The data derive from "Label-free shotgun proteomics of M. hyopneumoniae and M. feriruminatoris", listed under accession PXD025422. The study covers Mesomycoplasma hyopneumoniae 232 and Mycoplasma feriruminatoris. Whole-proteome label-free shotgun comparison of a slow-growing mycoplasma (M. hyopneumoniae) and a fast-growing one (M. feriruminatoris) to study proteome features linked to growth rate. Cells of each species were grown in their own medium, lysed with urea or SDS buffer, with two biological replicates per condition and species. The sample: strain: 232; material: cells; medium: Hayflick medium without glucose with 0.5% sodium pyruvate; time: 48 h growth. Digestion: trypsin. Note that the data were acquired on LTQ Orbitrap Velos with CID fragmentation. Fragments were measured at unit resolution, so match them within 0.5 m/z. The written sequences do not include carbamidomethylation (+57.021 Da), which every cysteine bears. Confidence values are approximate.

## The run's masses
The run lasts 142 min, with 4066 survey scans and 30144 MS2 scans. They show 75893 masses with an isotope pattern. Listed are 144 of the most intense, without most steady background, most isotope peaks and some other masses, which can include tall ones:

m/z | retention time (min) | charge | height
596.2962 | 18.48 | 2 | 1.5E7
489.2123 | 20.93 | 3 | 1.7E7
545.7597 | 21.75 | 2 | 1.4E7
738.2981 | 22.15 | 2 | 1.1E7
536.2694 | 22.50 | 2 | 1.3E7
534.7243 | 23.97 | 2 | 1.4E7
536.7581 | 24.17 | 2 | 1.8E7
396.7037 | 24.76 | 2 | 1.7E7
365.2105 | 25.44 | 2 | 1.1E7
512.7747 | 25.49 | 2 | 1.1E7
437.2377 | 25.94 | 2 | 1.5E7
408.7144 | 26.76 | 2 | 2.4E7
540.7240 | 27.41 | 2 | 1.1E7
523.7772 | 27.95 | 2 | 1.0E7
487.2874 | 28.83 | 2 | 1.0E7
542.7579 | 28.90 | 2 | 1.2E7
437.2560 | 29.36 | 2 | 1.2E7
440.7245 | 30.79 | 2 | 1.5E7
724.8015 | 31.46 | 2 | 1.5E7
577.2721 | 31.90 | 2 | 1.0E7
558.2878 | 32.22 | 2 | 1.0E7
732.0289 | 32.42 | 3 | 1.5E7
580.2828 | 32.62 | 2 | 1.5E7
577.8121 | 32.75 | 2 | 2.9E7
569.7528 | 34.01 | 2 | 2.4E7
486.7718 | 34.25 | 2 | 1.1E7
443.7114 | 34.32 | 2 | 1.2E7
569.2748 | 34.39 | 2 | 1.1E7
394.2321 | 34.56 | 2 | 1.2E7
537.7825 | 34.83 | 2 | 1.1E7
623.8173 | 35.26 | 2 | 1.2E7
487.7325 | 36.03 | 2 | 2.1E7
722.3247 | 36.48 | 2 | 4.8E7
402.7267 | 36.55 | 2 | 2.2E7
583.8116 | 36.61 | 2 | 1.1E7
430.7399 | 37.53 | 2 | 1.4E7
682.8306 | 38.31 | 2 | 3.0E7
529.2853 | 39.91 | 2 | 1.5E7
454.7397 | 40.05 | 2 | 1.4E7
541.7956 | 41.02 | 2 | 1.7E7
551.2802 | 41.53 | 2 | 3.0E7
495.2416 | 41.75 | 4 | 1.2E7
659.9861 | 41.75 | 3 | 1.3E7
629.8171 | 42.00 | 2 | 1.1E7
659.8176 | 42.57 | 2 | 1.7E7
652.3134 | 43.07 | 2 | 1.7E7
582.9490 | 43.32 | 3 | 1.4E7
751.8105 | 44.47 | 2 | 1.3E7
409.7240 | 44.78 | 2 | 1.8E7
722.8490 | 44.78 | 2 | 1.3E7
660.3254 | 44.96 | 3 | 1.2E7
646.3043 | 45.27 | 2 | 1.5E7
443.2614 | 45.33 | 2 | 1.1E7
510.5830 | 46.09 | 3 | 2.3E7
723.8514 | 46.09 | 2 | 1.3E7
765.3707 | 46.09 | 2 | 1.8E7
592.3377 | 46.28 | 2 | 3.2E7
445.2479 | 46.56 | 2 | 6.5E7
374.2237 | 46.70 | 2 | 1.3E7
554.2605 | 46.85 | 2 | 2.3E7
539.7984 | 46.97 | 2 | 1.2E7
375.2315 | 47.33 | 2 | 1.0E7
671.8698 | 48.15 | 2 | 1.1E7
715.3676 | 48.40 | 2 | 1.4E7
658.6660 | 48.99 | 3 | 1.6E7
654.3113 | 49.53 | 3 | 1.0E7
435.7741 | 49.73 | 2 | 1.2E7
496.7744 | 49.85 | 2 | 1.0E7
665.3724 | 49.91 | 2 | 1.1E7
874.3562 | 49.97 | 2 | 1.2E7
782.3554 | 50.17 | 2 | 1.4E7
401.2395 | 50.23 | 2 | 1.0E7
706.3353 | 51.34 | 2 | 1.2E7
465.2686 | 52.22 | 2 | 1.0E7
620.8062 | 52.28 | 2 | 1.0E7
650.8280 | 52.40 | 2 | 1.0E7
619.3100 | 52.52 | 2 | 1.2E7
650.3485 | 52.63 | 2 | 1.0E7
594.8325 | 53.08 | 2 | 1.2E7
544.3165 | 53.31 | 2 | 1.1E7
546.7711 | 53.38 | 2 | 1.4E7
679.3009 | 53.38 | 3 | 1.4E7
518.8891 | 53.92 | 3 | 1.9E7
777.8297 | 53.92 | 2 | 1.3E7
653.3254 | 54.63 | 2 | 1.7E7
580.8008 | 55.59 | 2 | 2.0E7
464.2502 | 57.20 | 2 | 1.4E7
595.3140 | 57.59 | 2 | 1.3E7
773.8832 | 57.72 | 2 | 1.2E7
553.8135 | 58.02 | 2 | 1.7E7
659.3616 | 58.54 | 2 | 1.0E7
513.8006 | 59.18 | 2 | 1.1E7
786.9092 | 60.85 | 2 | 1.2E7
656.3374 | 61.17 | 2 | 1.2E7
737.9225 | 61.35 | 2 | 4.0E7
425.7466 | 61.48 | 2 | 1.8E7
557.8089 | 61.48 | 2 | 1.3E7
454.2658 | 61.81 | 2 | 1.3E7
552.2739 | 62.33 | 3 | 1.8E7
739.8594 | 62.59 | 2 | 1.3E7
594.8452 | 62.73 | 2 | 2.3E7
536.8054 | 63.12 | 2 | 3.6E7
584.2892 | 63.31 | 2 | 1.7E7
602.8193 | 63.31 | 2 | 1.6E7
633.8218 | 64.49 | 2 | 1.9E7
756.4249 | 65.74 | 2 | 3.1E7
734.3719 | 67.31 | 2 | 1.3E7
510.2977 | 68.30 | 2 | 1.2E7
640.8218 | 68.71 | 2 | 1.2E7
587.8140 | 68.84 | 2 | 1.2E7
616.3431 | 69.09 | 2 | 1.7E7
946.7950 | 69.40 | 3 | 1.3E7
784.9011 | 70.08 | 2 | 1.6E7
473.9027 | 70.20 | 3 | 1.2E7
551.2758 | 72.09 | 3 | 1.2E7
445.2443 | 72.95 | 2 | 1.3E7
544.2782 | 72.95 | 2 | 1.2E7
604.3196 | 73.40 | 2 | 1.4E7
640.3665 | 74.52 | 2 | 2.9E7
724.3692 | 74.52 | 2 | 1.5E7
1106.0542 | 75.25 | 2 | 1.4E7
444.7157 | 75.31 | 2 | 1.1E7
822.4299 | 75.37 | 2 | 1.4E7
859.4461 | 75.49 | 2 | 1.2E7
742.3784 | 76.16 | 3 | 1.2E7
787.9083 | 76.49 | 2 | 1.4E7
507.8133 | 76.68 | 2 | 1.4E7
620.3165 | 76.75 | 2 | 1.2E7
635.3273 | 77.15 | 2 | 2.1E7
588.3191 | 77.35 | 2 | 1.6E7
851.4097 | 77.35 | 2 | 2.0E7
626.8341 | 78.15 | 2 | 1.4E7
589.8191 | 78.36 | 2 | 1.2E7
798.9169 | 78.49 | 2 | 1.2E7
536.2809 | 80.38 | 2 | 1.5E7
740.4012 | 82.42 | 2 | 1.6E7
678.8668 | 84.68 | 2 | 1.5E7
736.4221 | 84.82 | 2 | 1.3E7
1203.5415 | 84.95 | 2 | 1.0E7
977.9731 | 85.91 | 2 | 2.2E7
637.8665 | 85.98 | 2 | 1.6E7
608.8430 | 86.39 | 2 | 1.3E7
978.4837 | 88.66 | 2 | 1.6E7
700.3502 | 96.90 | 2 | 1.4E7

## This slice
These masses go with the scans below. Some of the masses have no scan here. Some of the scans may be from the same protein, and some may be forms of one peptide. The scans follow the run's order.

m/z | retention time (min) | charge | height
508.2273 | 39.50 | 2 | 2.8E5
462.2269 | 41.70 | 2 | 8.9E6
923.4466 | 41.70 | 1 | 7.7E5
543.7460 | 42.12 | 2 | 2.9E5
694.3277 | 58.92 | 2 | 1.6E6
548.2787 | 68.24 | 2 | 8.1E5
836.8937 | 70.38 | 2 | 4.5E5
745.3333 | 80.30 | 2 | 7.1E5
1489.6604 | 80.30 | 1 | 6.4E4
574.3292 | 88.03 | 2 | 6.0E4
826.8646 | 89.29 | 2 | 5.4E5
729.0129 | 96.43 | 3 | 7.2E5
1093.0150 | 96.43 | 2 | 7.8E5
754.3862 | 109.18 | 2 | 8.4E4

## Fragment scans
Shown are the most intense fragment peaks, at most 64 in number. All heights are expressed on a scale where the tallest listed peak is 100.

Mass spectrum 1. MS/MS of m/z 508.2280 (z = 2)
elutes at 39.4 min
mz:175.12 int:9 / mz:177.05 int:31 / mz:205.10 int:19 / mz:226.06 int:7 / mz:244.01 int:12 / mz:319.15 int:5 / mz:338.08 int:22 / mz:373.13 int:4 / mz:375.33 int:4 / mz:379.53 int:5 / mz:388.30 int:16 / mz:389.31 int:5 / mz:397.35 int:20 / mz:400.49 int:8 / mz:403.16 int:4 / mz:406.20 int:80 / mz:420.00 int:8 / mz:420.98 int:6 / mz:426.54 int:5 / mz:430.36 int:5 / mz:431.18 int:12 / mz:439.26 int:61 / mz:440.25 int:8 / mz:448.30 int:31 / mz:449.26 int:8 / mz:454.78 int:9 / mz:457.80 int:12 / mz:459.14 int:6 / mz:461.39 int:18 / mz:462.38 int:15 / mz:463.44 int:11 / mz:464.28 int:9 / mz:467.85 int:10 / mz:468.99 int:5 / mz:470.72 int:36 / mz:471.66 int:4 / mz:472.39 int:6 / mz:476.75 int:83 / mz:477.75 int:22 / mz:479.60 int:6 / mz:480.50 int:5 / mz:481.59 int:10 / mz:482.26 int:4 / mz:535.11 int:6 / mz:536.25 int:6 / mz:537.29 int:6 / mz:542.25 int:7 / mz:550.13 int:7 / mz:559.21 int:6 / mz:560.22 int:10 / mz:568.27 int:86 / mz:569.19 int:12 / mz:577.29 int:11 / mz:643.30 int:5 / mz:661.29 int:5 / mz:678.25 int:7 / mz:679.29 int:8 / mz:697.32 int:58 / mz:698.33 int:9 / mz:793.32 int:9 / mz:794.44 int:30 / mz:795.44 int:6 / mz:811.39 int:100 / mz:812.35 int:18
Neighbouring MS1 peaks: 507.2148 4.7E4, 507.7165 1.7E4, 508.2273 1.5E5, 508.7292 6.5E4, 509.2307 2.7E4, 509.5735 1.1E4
What each peak is:
- y_1, 175.12
- y_2, 338.08
- y_3, 439.26
- y_4, 568.27
- y_5, 697.32
- y_6, 811.39
- y_6++, 406.20
- b_2, 205.10
- b_3, 319.15
- b_4, 448.30
- b_5, 577.29
- b_6, 678.25
- y_5-H2O, 679.29
- y_6-H2O, 793.32
- y_6-H2O++, 397.35
- b_4-NH3, 431.18
- b_5-H2O, 559.21
- b_5-NH3, 560.22
- b_6-NH3, 661.29
- a_2, 177.05
- y_3 13C, 440.25
- b_4 13C, 449.26
- y_4 13C, 569.19
- y_5 13C, 698.33
- y_6 13C, 812.35
Sequences that fit:
1. GFNEETYR, probability 99%

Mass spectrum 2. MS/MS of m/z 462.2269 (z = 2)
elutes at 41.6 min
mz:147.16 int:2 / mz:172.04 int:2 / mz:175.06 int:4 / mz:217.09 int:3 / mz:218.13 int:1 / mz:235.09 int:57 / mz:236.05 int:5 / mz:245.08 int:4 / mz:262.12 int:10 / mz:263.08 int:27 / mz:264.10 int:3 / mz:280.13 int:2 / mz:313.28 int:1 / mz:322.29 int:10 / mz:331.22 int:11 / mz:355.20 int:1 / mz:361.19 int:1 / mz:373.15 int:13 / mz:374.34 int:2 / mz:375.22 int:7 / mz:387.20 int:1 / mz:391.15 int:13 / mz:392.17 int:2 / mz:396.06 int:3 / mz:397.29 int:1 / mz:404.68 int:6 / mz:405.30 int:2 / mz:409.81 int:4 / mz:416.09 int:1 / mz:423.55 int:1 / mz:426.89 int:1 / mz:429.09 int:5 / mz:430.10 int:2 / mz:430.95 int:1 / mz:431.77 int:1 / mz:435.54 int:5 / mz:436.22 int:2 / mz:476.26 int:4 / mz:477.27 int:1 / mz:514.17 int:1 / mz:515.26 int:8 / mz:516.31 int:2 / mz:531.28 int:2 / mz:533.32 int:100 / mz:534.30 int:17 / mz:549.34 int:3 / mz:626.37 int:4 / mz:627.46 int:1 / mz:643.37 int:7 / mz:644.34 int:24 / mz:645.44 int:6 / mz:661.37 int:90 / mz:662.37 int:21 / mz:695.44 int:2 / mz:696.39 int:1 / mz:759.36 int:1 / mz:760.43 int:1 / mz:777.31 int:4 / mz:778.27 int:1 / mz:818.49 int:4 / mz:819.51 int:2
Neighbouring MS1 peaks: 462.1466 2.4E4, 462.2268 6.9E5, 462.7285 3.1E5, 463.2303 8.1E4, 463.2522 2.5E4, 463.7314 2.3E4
What each peak is:
- y_2, 262.12
- y_3, 375.22
- y_4, 476.26
- y_5, 533.32
- y_6, 661.37
- y_6++, 331.22
- y_7++, 404.68
- b_2, 263.08
- b_3, 391.15
- b_5, 549.34
- b_7, 777.31
- y_5-H2O, 515.26
- y_6-H2O, 643.37
- y_6-H2O++, 322.29
- b_3-H2O, 373.15
- a_2, 235.09
- b_6-H2O or y_6-NH3, 644.34
- b_3-H2O 13C, 374.34
- b_3 13C, 392.17
- y_4 13C, 477.27
- y_5 13C, 534.30
- b_7 13C, 778.27
Sequences that fit:
1. DFQGTLDK, probability 99%

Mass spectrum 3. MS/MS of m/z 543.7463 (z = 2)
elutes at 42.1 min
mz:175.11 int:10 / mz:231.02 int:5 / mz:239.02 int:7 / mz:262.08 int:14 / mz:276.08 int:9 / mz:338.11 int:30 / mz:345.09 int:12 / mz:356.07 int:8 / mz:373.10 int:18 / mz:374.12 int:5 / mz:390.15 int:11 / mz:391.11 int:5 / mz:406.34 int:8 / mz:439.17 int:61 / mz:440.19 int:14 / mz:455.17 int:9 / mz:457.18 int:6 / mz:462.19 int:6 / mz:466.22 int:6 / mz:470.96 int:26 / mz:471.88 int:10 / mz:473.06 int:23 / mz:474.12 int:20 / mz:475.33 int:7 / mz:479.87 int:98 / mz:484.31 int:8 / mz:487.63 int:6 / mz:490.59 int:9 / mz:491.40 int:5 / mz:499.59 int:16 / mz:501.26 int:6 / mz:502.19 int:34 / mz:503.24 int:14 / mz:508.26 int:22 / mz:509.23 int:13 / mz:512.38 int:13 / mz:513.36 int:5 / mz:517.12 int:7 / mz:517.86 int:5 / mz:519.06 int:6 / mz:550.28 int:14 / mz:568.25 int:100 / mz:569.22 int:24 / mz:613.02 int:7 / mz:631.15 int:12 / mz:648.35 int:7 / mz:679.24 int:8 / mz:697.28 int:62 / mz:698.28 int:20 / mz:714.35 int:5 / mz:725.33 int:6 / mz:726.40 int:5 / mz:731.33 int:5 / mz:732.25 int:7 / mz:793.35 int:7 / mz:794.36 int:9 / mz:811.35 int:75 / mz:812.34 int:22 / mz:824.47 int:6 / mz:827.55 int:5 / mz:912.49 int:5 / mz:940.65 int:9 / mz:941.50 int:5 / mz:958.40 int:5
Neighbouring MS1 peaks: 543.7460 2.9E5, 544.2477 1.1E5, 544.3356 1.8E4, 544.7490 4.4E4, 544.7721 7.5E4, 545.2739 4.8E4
Against scan 1, the neutral mass is about 71.04 Da heavier. Recurring here: scan 1's y_1, y_2, y_3, y_4, y_5, y_6 and y_6++. Shifted by that mass: scan 1's b_2 to 276.08 (b_3 here), b_3 to 390.15 (b_4 here), b_4 to 519.06 (b_5 here), b_5 to 648.35 (b_6 here).
What each peak is:
- y_1, 175.11
- y_2, 338.11
- y_3, 439.17
- y_4, 568.25
- y_5, 697.28
- y_6, 811.35
- y_6++, 406.34
- y_7, 958.40
- y_7++, 479.87
- y_8++, 508.26
- b_3, 276.08
- b_4, 390.15
- b_5, 519.06
- b_6, 648.35
- b_8, 912.49
- y_4-H2O, 550.28
- y_5-H2O, 679.24
- y_6-H2O, 793.35
- y_6-NH3, 794.36
- b_4-NH3, 373.10
- b_5-H2O, 501.26
- b_5-NH3, 502.19
- b_6-NH3, 631.15
- b_7-H2O, 731.33
- b_7-NH3, 732.25
- b_4-NH3 13C, 374.12
- y_3 13C, 440.19
- b_5-NH3 13C, 503.24
- y_4 13C, 569.22
- y_5 13C, 698.28
- y_6 13C, 812.34
Sequences that fit:
1. AGFNEETYR, probability 99%

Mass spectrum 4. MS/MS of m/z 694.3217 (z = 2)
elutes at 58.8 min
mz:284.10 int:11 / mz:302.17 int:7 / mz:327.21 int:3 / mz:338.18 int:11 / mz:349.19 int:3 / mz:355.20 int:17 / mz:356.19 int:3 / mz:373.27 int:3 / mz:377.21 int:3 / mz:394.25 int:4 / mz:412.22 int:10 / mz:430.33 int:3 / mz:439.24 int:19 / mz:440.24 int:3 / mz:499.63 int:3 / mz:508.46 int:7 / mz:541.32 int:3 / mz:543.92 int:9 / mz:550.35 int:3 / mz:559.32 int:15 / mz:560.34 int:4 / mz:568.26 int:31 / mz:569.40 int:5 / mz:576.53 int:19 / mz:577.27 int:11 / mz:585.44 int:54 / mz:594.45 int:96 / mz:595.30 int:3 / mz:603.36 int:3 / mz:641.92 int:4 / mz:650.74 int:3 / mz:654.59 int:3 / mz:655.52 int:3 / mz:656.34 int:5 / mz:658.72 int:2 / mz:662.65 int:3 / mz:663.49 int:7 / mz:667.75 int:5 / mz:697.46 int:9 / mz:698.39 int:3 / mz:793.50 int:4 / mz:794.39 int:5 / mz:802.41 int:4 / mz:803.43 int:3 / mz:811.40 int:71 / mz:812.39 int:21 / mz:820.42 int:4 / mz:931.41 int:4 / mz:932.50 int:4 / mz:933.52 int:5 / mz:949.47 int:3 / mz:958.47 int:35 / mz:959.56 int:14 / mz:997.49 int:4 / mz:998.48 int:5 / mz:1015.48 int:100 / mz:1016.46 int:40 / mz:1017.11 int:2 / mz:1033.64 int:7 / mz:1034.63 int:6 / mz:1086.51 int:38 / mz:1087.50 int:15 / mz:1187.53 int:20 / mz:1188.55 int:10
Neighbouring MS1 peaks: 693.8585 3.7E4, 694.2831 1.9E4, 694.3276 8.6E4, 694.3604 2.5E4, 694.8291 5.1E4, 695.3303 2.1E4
Relative to scan 3, the neutral mass is about 301.15 Da heavier. Recurring here: that scan's y_2, y_3, y_4, y_5, y_6 and y_7. Moved by the same mass: that scan's b_3 to 577.27 (b_6 here), b_5 to 820.42 (b_8 here), b_6 to 949.47 (b_9 here).
What each peak is:
- y_2, 338.18
- y_3, 439.24
- y_4, 568.26
- y_5, 697.46
- y_6, 811.40
- y_7, 958.47
- y_8, 1015.48
- y_9, 1086.51
- y_9++, 543.92
- y_10, 1187.53
- y_10++, 594.45
- b_3, 302.17
- b_4, 373.27
- b_5, 430.33
- b_6, 577.27
- b_8, 820.42
- b_9, 949.47
- y_4-H2O, 550.35
- y_6-NH3, 794.39
- y_8-H2O, 997.49
- y_8-NH3, 998.48
- y_10-H2O++, 585.44
- b_3-H2O, 284.10
- b_4-H2O, 355.20
- b_5-H2O, 412.22
- b_6-H2O, 559.32
- b_8-H2O, 802.41
- b_9-H2O, 931.41
- b_9-NH3, 932.50
- y_3 13C, 440.24
- b_6-H2O 13C, 560.34
- y_4 13C, 569.40
- y_5 13C, 698.39
- y_6 13C, 812.39
- y_7 13C, 959.56
- y_8 13C, 1016.46
- y_9 13C, 1087.50
- y_10 13C, 1188.55
Sequences that fit:
1. SLTAGFNEETYR, probability 90%

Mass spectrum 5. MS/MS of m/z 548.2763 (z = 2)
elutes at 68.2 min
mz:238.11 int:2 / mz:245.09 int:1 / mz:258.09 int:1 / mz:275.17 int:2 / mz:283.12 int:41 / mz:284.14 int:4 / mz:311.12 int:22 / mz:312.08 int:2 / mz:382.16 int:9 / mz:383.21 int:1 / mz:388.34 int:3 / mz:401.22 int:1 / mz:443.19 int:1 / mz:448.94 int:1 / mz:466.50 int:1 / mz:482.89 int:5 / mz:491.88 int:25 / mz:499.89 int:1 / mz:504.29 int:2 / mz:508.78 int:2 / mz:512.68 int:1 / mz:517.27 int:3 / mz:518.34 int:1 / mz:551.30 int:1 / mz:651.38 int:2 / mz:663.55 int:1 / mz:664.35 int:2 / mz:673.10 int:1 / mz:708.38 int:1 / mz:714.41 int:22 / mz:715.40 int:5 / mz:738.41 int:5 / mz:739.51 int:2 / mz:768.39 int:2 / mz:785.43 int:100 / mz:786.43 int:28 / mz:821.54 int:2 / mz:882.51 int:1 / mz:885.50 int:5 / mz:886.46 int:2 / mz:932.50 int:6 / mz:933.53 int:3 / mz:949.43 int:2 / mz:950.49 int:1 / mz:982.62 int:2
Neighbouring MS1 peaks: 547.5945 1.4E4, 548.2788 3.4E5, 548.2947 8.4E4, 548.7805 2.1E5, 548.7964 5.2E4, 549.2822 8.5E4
What each peak is:
- y_3, 388.34
- y_5, 714.41
- y_6, 785.43
- b_2, 311.12
- b_3, 382.16
- b_7, 949.43
- a_2, 283.12
- a_4, 517.27
- b_3 13C, 383.21
- y_5 13C, 715.40
- y_6 13C, 786.43
- b_7 13C, 950.49
Sequences that fit:
1. YFAYYLQK, probability 99%

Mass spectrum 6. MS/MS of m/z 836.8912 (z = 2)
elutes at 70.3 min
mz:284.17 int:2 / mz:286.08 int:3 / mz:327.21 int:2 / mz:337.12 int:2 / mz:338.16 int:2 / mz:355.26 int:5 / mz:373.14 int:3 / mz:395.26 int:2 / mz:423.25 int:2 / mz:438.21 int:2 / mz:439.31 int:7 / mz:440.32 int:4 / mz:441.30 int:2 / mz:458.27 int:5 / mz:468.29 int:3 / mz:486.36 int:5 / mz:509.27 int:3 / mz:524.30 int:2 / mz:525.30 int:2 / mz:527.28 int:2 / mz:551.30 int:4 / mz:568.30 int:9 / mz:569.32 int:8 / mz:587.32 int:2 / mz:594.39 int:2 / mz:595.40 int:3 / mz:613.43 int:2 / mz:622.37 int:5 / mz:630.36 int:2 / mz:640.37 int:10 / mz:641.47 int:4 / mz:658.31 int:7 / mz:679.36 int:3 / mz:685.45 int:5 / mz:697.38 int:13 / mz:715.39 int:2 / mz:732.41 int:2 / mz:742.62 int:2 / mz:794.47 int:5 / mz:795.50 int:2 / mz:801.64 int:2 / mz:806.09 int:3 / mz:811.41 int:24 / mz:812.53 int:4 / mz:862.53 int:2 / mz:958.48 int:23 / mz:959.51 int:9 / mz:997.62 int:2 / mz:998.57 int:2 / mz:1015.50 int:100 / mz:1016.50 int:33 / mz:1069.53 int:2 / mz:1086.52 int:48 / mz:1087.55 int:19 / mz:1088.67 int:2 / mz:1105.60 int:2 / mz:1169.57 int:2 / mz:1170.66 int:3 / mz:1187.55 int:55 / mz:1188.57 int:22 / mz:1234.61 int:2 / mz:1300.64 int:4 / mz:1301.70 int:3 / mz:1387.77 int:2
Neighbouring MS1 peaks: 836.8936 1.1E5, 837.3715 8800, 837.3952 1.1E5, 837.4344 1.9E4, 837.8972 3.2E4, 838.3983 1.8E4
Compared with scan 4, the neutral mass is about 285.14 Da heavier. Shared peaks include scan 4's y_4, y_5, y_6, y_7, y_8, y_9, y_10 and y_10++. Moved by the same mass: that scan's b_3 to 587.32 (b_6 here), b_4 to 658.31 (b_7 here), b_5 to 715.39 (b_8 here), b_6 to 862.53 (b_9 here), b_8 to 1105.60 (b_11 here).
What each peak is:
- y_2, 338.16
- y_3, 439.31
- y_4, 568.30
- y_5, 697.38
- y_6, 811.41
- y_7, 958.48
- y_8, 1015.50
- y_9, 1086.52
- y_10, 1187.55
- y_10++, 594.39
- y_11, 1300.64
- b_3, 286.08
- b_4, 373.14
- b_5, 486.36
- b_6, 587.32
- b_7, 658.31
- b_8, 715.39
- b_9, 862.53
- b_11, 1105.60
- b_12, 1234.61
- y_4-NH3, 551.30
- y_5-H2O, 679.36
- y_6-NH3, 794.47
- y_8-H2O, 997.62
- y_10-H2O, 1169.57
- b_4-H2O, 355.26
- b_5-H2O, 468.29
- b_7-H2O, 640.37
- a_5, 458.27
- b_7-H2O 13C, 641.47
- y_6-NH3 13C, 795.50
- y_6 13C, 812.53
- y_8 13C, 1016.50
- y_10 13C, 1188.57
- y_11 13C, 1301.70
Sequences that fit:
1. LGDSLTAGFNEETYR, probability 99%

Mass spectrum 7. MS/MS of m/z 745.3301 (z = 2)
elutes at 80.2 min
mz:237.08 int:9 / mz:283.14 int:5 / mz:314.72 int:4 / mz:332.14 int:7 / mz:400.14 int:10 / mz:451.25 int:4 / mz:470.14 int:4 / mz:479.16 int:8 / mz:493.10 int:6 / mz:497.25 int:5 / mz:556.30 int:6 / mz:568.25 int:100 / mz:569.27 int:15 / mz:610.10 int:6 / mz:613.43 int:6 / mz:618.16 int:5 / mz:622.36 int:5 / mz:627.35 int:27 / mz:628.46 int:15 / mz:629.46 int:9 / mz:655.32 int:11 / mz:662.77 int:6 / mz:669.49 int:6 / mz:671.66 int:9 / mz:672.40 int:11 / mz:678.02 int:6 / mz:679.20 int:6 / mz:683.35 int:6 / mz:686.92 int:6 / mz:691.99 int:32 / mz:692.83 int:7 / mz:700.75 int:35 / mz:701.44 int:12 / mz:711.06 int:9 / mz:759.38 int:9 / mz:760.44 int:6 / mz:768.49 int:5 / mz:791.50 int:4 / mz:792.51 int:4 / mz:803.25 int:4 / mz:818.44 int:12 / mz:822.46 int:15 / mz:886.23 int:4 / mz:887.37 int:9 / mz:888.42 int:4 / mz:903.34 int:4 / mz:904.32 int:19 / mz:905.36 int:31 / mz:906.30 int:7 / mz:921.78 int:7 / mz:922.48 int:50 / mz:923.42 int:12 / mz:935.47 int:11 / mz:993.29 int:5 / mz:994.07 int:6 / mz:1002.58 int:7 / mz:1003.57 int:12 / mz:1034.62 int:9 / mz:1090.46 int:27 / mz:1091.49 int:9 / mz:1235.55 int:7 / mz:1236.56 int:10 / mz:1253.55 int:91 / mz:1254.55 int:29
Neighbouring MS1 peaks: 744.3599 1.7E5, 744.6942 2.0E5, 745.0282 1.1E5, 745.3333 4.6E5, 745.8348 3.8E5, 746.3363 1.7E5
What each peak is:
- y_2, 237.08
- y_5, 568.25
- y_7, 818.44
- y_9, 1003.57
- b_7, 672.40
- b_8, 759.38
- b_9, 922.48
- b_12, 1253.55
- b_5-NH3, 470.14
- b_7-NH3, 655.32
- b_9-H2O, 904.32
- b_9-NH3, 905.36
- b_12-H2O, 1235.55
- b_12-NH3, 1236.56
- y_3 or b_4, 400.14
- y_10 or b_11, 1090.46
- y_5 13C, 569.27
- b_9-NH3 13C, 906.30
- b_9 13C, 923.42
- b_12 13C, 1254.55
Sequences that fit:
1. DGNLSGQSYPAYFA, probability 99%

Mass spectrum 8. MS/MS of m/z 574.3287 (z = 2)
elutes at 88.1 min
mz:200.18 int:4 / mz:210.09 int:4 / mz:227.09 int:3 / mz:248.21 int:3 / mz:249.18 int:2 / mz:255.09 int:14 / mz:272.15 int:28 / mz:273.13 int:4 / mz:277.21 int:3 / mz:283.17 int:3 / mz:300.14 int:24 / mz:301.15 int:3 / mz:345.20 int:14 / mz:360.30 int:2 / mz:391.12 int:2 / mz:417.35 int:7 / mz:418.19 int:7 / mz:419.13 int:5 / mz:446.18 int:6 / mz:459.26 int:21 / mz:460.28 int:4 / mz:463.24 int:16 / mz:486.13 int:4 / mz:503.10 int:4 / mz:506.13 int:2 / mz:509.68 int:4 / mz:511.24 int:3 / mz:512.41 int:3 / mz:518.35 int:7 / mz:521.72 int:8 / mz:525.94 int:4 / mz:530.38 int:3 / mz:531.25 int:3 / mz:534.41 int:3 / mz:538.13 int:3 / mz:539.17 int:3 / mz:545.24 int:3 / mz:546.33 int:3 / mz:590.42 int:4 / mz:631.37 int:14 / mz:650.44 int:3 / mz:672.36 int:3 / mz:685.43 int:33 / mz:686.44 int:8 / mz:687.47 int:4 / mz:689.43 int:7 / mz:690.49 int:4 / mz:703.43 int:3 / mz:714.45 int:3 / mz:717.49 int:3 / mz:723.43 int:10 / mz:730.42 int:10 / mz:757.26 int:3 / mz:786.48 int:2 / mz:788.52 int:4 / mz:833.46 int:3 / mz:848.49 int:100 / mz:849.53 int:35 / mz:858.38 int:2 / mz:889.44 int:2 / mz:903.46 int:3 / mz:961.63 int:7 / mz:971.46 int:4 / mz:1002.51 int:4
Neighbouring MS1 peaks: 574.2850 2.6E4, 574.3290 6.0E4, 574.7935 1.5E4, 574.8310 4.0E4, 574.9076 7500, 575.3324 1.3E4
What each peak is:
- y_2, 248.21
- y_3, 345.20
- y_4, 459.26
- y_6, 685.43
- y_7, 848.49
- y_8, 961.63
- b_2, 300.14
- b_3, 463.24
- b_5, 689.43
- b_6-NH3, 786.48
- a_2, 272.15
- y_4 13C, 460.28
- y_6 13C, 686.44
- y_7 13C, 849.53
Sequences that fit:
1. WLYLLNPTK, probability 99%

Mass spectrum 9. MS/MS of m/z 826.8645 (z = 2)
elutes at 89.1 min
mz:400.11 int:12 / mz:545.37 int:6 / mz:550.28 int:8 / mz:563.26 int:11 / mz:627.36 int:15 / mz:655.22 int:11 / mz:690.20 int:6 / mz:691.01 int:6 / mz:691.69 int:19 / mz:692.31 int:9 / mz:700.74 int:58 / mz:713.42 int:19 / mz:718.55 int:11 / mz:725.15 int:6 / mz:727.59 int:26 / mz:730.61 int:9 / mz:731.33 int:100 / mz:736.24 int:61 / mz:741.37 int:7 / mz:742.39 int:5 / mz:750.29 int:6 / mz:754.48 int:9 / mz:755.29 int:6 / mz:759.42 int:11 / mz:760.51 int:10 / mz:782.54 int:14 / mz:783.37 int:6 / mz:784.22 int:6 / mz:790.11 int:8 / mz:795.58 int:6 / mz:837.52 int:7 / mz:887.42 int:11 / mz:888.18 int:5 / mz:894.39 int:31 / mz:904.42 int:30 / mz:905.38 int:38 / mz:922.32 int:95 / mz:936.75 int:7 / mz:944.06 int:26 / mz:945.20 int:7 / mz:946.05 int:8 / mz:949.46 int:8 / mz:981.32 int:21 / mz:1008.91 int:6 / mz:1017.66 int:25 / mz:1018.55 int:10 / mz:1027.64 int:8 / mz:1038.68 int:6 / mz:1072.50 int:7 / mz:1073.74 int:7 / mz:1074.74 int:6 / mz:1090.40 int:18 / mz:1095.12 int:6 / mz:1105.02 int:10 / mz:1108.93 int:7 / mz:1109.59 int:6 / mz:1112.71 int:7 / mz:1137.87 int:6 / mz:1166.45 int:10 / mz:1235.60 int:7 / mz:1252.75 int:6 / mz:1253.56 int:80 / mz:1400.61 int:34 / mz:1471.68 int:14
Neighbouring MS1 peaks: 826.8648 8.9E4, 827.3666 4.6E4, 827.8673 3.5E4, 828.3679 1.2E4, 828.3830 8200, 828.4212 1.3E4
Relative to scan 7, the neutral mass is about 163.07 Da heavier. Recurring here: that scan's b_8 and b_9. Moved by the same mass: that scan's y_5 to 731.33 (y_6 here), y_7 to 981.32 (y_8 here), y_9 to 1166.45 (y_10 here).
What each peak is:
- y_4, 563.26
- y_6, 731.33
- y_7, 894.39
- y_8, 981.32
- y_9, 1109.59
- y_10, 1166.45
- y_11, 1253.56
- b_8, 759.42
- b_9, 922.32
- b_11, 1090.40
- b_13, 1400.61
- b_14, 1471.68
- y_4-H2O, 545.37
- y_6-H2O, 713.42
- b_7-NH3, 655.22
- b_8-H2O, 741.37
- b_9-H2O, 904.42
- b_9-NH3, 905.38
- b_11-H2O, 1072.50
- y_3 or b_4, 400.11
Sequences that fit:
1. DGNLSGQSYPAYFAY, probability 99%

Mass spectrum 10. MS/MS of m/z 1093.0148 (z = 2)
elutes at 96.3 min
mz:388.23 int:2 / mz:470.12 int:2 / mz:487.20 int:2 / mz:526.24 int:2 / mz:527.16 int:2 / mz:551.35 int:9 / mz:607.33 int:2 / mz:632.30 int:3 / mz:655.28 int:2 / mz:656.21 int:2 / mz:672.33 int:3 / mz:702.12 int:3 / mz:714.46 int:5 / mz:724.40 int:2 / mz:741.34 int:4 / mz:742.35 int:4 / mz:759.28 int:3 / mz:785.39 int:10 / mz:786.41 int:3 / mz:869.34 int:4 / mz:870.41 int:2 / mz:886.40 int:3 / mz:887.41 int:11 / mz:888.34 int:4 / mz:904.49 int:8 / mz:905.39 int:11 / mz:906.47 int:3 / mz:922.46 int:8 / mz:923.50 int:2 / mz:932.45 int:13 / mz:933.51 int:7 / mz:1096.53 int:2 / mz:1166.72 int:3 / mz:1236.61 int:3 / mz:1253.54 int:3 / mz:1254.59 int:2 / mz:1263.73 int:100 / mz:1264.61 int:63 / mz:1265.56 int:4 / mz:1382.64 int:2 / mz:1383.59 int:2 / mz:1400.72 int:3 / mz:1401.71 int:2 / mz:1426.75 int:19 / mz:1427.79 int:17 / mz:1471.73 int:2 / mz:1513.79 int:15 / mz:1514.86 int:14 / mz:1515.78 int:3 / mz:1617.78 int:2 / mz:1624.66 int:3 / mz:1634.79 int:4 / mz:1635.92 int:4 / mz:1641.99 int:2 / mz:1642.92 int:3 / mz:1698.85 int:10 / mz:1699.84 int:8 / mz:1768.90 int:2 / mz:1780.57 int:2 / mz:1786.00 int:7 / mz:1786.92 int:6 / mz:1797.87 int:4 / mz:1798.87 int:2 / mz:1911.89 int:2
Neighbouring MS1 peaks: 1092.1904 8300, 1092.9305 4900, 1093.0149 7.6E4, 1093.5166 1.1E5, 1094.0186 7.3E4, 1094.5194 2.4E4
Relative to scan 9, the neutral mass is about 532.30 Da heavier. Recurring here: that scan's b_8, b_9, b_13 and b_14. Moved by the same mass: scan 9's y_6 to 1263.73 (y_10 here), y_7 to 1426.75 (y_11 here), y_8 to 1513.79 (y_12 here), y_9 to 1641.99 (y_13 here), y_10 to 1698.85 (y_14 here).
What each peak is:
- y_3, 388.23
- y_4, 551.35
- y_5, 714.46
- y_6, 785.39
- y_7, 932.45
- y_9, 1166.72
- y_10, 1263.73
- y_10++, 632.30
- y_11, 1426.75
- y_12, 1513.79
- y_13, 1641.99
- y_14, 1698.85
- y_15, 1786.00
- b_5, 487.20
- b_7, 672.33
- b_8, 759.28
- b_9, 922.46
- b_12, 1253.54
- b_13, 1400.72
- b_14, 1471.73
- b_15, 1634.79
- b_16, 1797.87
- y_15-NH3, 1768.90
- b_5-NH3, 470.12
- b_6-H2O, 526.24
- b_7-NH3, 655.28
- b_8-H2O, 741.34
- b_8-NH3, 742.35
- b_9-H2O, 904.49
- b_9-NH3, 905.39
- b_12-NH3, 1236.61
- b_13-H2O, 1382.64
- b_15-NH3, 1617.78
- y_6 13C, 786.41
- b_9-NH3 13C, 906.47
- b_9 13C, 923.50
- y_7 13C, 933.51
- b_12 13C, 1254.59
- y_10 13C, 1264.61
- b_13 13C, 1401.71
- y_11 13C, 1427.79
- y_12 13C, 1514.86
- b_15 13C, 1635.92
- y_14 13C, 1699.84
- y_15 13C, 1786.92
- b_16 13C, 1798.87
Sequences that fit:
1. DGNLSGQSYPAYFAYYLQK, probability 99%

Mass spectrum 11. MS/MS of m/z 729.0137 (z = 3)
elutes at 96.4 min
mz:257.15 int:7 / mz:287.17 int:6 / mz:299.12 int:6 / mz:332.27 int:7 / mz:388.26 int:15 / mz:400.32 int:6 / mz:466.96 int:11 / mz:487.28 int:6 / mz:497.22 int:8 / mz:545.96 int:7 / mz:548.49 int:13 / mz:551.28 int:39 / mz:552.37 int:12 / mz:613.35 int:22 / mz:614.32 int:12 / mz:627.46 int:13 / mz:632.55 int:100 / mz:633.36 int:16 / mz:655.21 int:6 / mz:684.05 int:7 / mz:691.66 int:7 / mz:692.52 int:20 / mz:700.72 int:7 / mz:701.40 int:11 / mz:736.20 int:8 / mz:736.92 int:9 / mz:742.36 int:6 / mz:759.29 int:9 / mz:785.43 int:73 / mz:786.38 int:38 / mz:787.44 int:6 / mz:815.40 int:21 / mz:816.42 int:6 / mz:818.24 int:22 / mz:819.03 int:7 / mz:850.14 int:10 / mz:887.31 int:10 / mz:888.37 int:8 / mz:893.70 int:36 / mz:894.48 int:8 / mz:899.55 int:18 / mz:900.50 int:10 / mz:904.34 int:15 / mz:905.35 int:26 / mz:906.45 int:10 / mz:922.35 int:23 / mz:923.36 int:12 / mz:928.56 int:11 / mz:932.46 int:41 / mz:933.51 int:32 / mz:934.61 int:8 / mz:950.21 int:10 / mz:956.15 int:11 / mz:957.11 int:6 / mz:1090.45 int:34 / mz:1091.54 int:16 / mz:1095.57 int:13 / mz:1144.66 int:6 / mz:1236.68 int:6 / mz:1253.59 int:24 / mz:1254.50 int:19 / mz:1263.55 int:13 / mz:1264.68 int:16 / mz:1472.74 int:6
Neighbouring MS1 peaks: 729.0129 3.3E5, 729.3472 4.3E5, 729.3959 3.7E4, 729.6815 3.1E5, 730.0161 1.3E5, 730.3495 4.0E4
Same neutral mass as scan 10, at another charge and at about the same time. Recurring here: scan 10's b_9, b_12, y_3, y_4, y_6, y_7, y_10 and y_10++.
What each peak is:
- y_3, 388.26
- y_4, 551.28
- y_6, 785.43
- y_7, 932.46
- y_7++, 466.96
- y_8, 1095.57
- y_8++, 548.49
- y_10, 1263.55
- y_10++, 632.55
- y_14++, 850.14
- y_15++, 893.70
- y_16++, 950.21
- b_3, 287.17
- b_4, 400.32
- b_5, 487.28
- b_8, 759.29
- b_9, 922.35
- b_11, 1090.45
- b_11++, 545.96
- b_12, 1253.59
- b_12++, 627.46
- b_13++, 700.72
- b_14++, 736.20
- b_15++, 818.24
- b_16++, 899.55
- b_17++, 956.15
- y_2-H2O, 257.15
- b_7-NH3, 655.21
- b_8-NH3, 742.36
- b_9-H2O, 904.34
- b_9-NH3, 905.35
- y_4 13C, 552.37
- y_6 13C, 786.38
- b_9-NH3 13C, 906.45
- b_9 13C, 923.36
- y_7 13C, 933.51
- b_11 13C, 1091.54
- b_12 13C, 1254.50
Sequences that fit:
1. DGNLSGQSYPAYFAYYLQK, probability 99%

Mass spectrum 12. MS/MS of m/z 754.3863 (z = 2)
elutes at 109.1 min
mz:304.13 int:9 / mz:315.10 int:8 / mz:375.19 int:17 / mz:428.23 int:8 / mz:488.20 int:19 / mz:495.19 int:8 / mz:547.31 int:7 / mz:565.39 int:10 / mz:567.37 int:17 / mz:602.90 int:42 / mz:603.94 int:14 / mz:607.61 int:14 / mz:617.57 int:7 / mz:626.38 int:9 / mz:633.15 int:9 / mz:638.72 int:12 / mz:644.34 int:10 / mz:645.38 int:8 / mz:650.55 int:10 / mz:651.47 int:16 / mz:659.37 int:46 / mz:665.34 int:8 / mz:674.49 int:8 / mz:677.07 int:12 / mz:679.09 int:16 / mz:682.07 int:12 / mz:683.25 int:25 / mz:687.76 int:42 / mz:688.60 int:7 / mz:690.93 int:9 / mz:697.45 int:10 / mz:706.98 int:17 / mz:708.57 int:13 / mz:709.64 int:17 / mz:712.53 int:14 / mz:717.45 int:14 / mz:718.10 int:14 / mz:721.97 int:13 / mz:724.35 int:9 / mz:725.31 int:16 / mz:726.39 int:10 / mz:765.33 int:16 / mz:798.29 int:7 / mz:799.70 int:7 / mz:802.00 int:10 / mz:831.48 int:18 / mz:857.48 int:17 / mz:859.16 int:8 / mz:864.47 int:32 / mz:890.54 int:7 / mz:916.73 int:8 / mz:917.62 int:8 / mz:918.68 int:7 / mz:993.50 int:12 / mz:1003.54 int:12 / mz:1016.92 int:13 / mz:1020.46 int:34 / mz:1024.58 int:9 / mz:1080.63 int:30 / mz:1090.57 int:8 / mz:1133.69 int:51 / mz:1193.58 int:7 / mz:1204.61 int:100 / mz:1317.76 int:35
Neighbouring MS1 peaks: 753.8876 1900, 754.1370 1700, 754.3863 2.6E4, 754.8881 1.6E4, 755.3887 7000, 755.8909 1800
What each peak is:
- y_3, 304.13
- y_4, 375.19
- y_5, 488.20
- y_6, 651.47
- y_7, 765.33
- y_8, 864.47
- y_9, 993.50
- y_10, 1080.63
- y_11, 1193.58
- b_3, 315.10
- b_4, 428.23
- b_6, 644.34
- b_8, 857.48
- b_9, 1020.46
- b_10, 1133.69
- b_11, 1204.61
- b_12, 1317.76
- b_6-H2O, 626.38
- b_7-H2O, 725.31
- b_9-NH3, 1003.54
Sequences that fit:
1. NSLLSEVNYLALGD, probability 99%

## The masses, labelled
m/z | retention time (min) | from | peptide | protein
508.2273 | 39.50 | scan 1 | GFNEETYR | p65
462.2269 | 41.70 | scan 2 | DFQGTLDK | p65
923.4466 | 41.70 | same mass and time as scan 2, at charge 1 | DFQGTLDK | p65
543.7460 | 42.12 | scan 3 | AGFNEETYR | p65
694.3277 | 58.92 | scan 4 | SLTAGFNEETYR | p65
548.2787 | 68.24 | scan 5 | YFAYYLQK | p65
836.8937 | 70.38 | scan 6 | LGDSLTAGFNEETYR | p65
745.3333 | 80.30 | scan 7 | DGNLSGQSYPAYFA | p65
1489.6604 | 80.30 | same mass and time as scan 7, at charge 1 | DGNLSGQSYPAYFA | p65
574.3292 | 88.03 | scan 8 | WLYLLNPTK | p65
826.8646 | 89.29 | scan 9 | DGNLSGQSYPAYFAY | p65
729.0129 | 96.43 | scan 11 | DGNLSGQSYPAYFAYYLQK | p65
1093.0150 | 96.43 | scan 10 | DGNLSGQSYPAYFAYYLQK | p65
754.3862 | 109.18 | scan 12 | NSLLSEVNYLALGD | p65

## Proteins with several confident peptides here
- Scans 1, 2, 3, 4, 5, 6, 7, 8, 9, 10, 11 and 12: 11 peptides of Surface lipoprotein (p65, Q5ZZN0, Mesomycoplasma hyopneumoniae). These scans cover residues 34-86 and 108-116 of its 627 residues.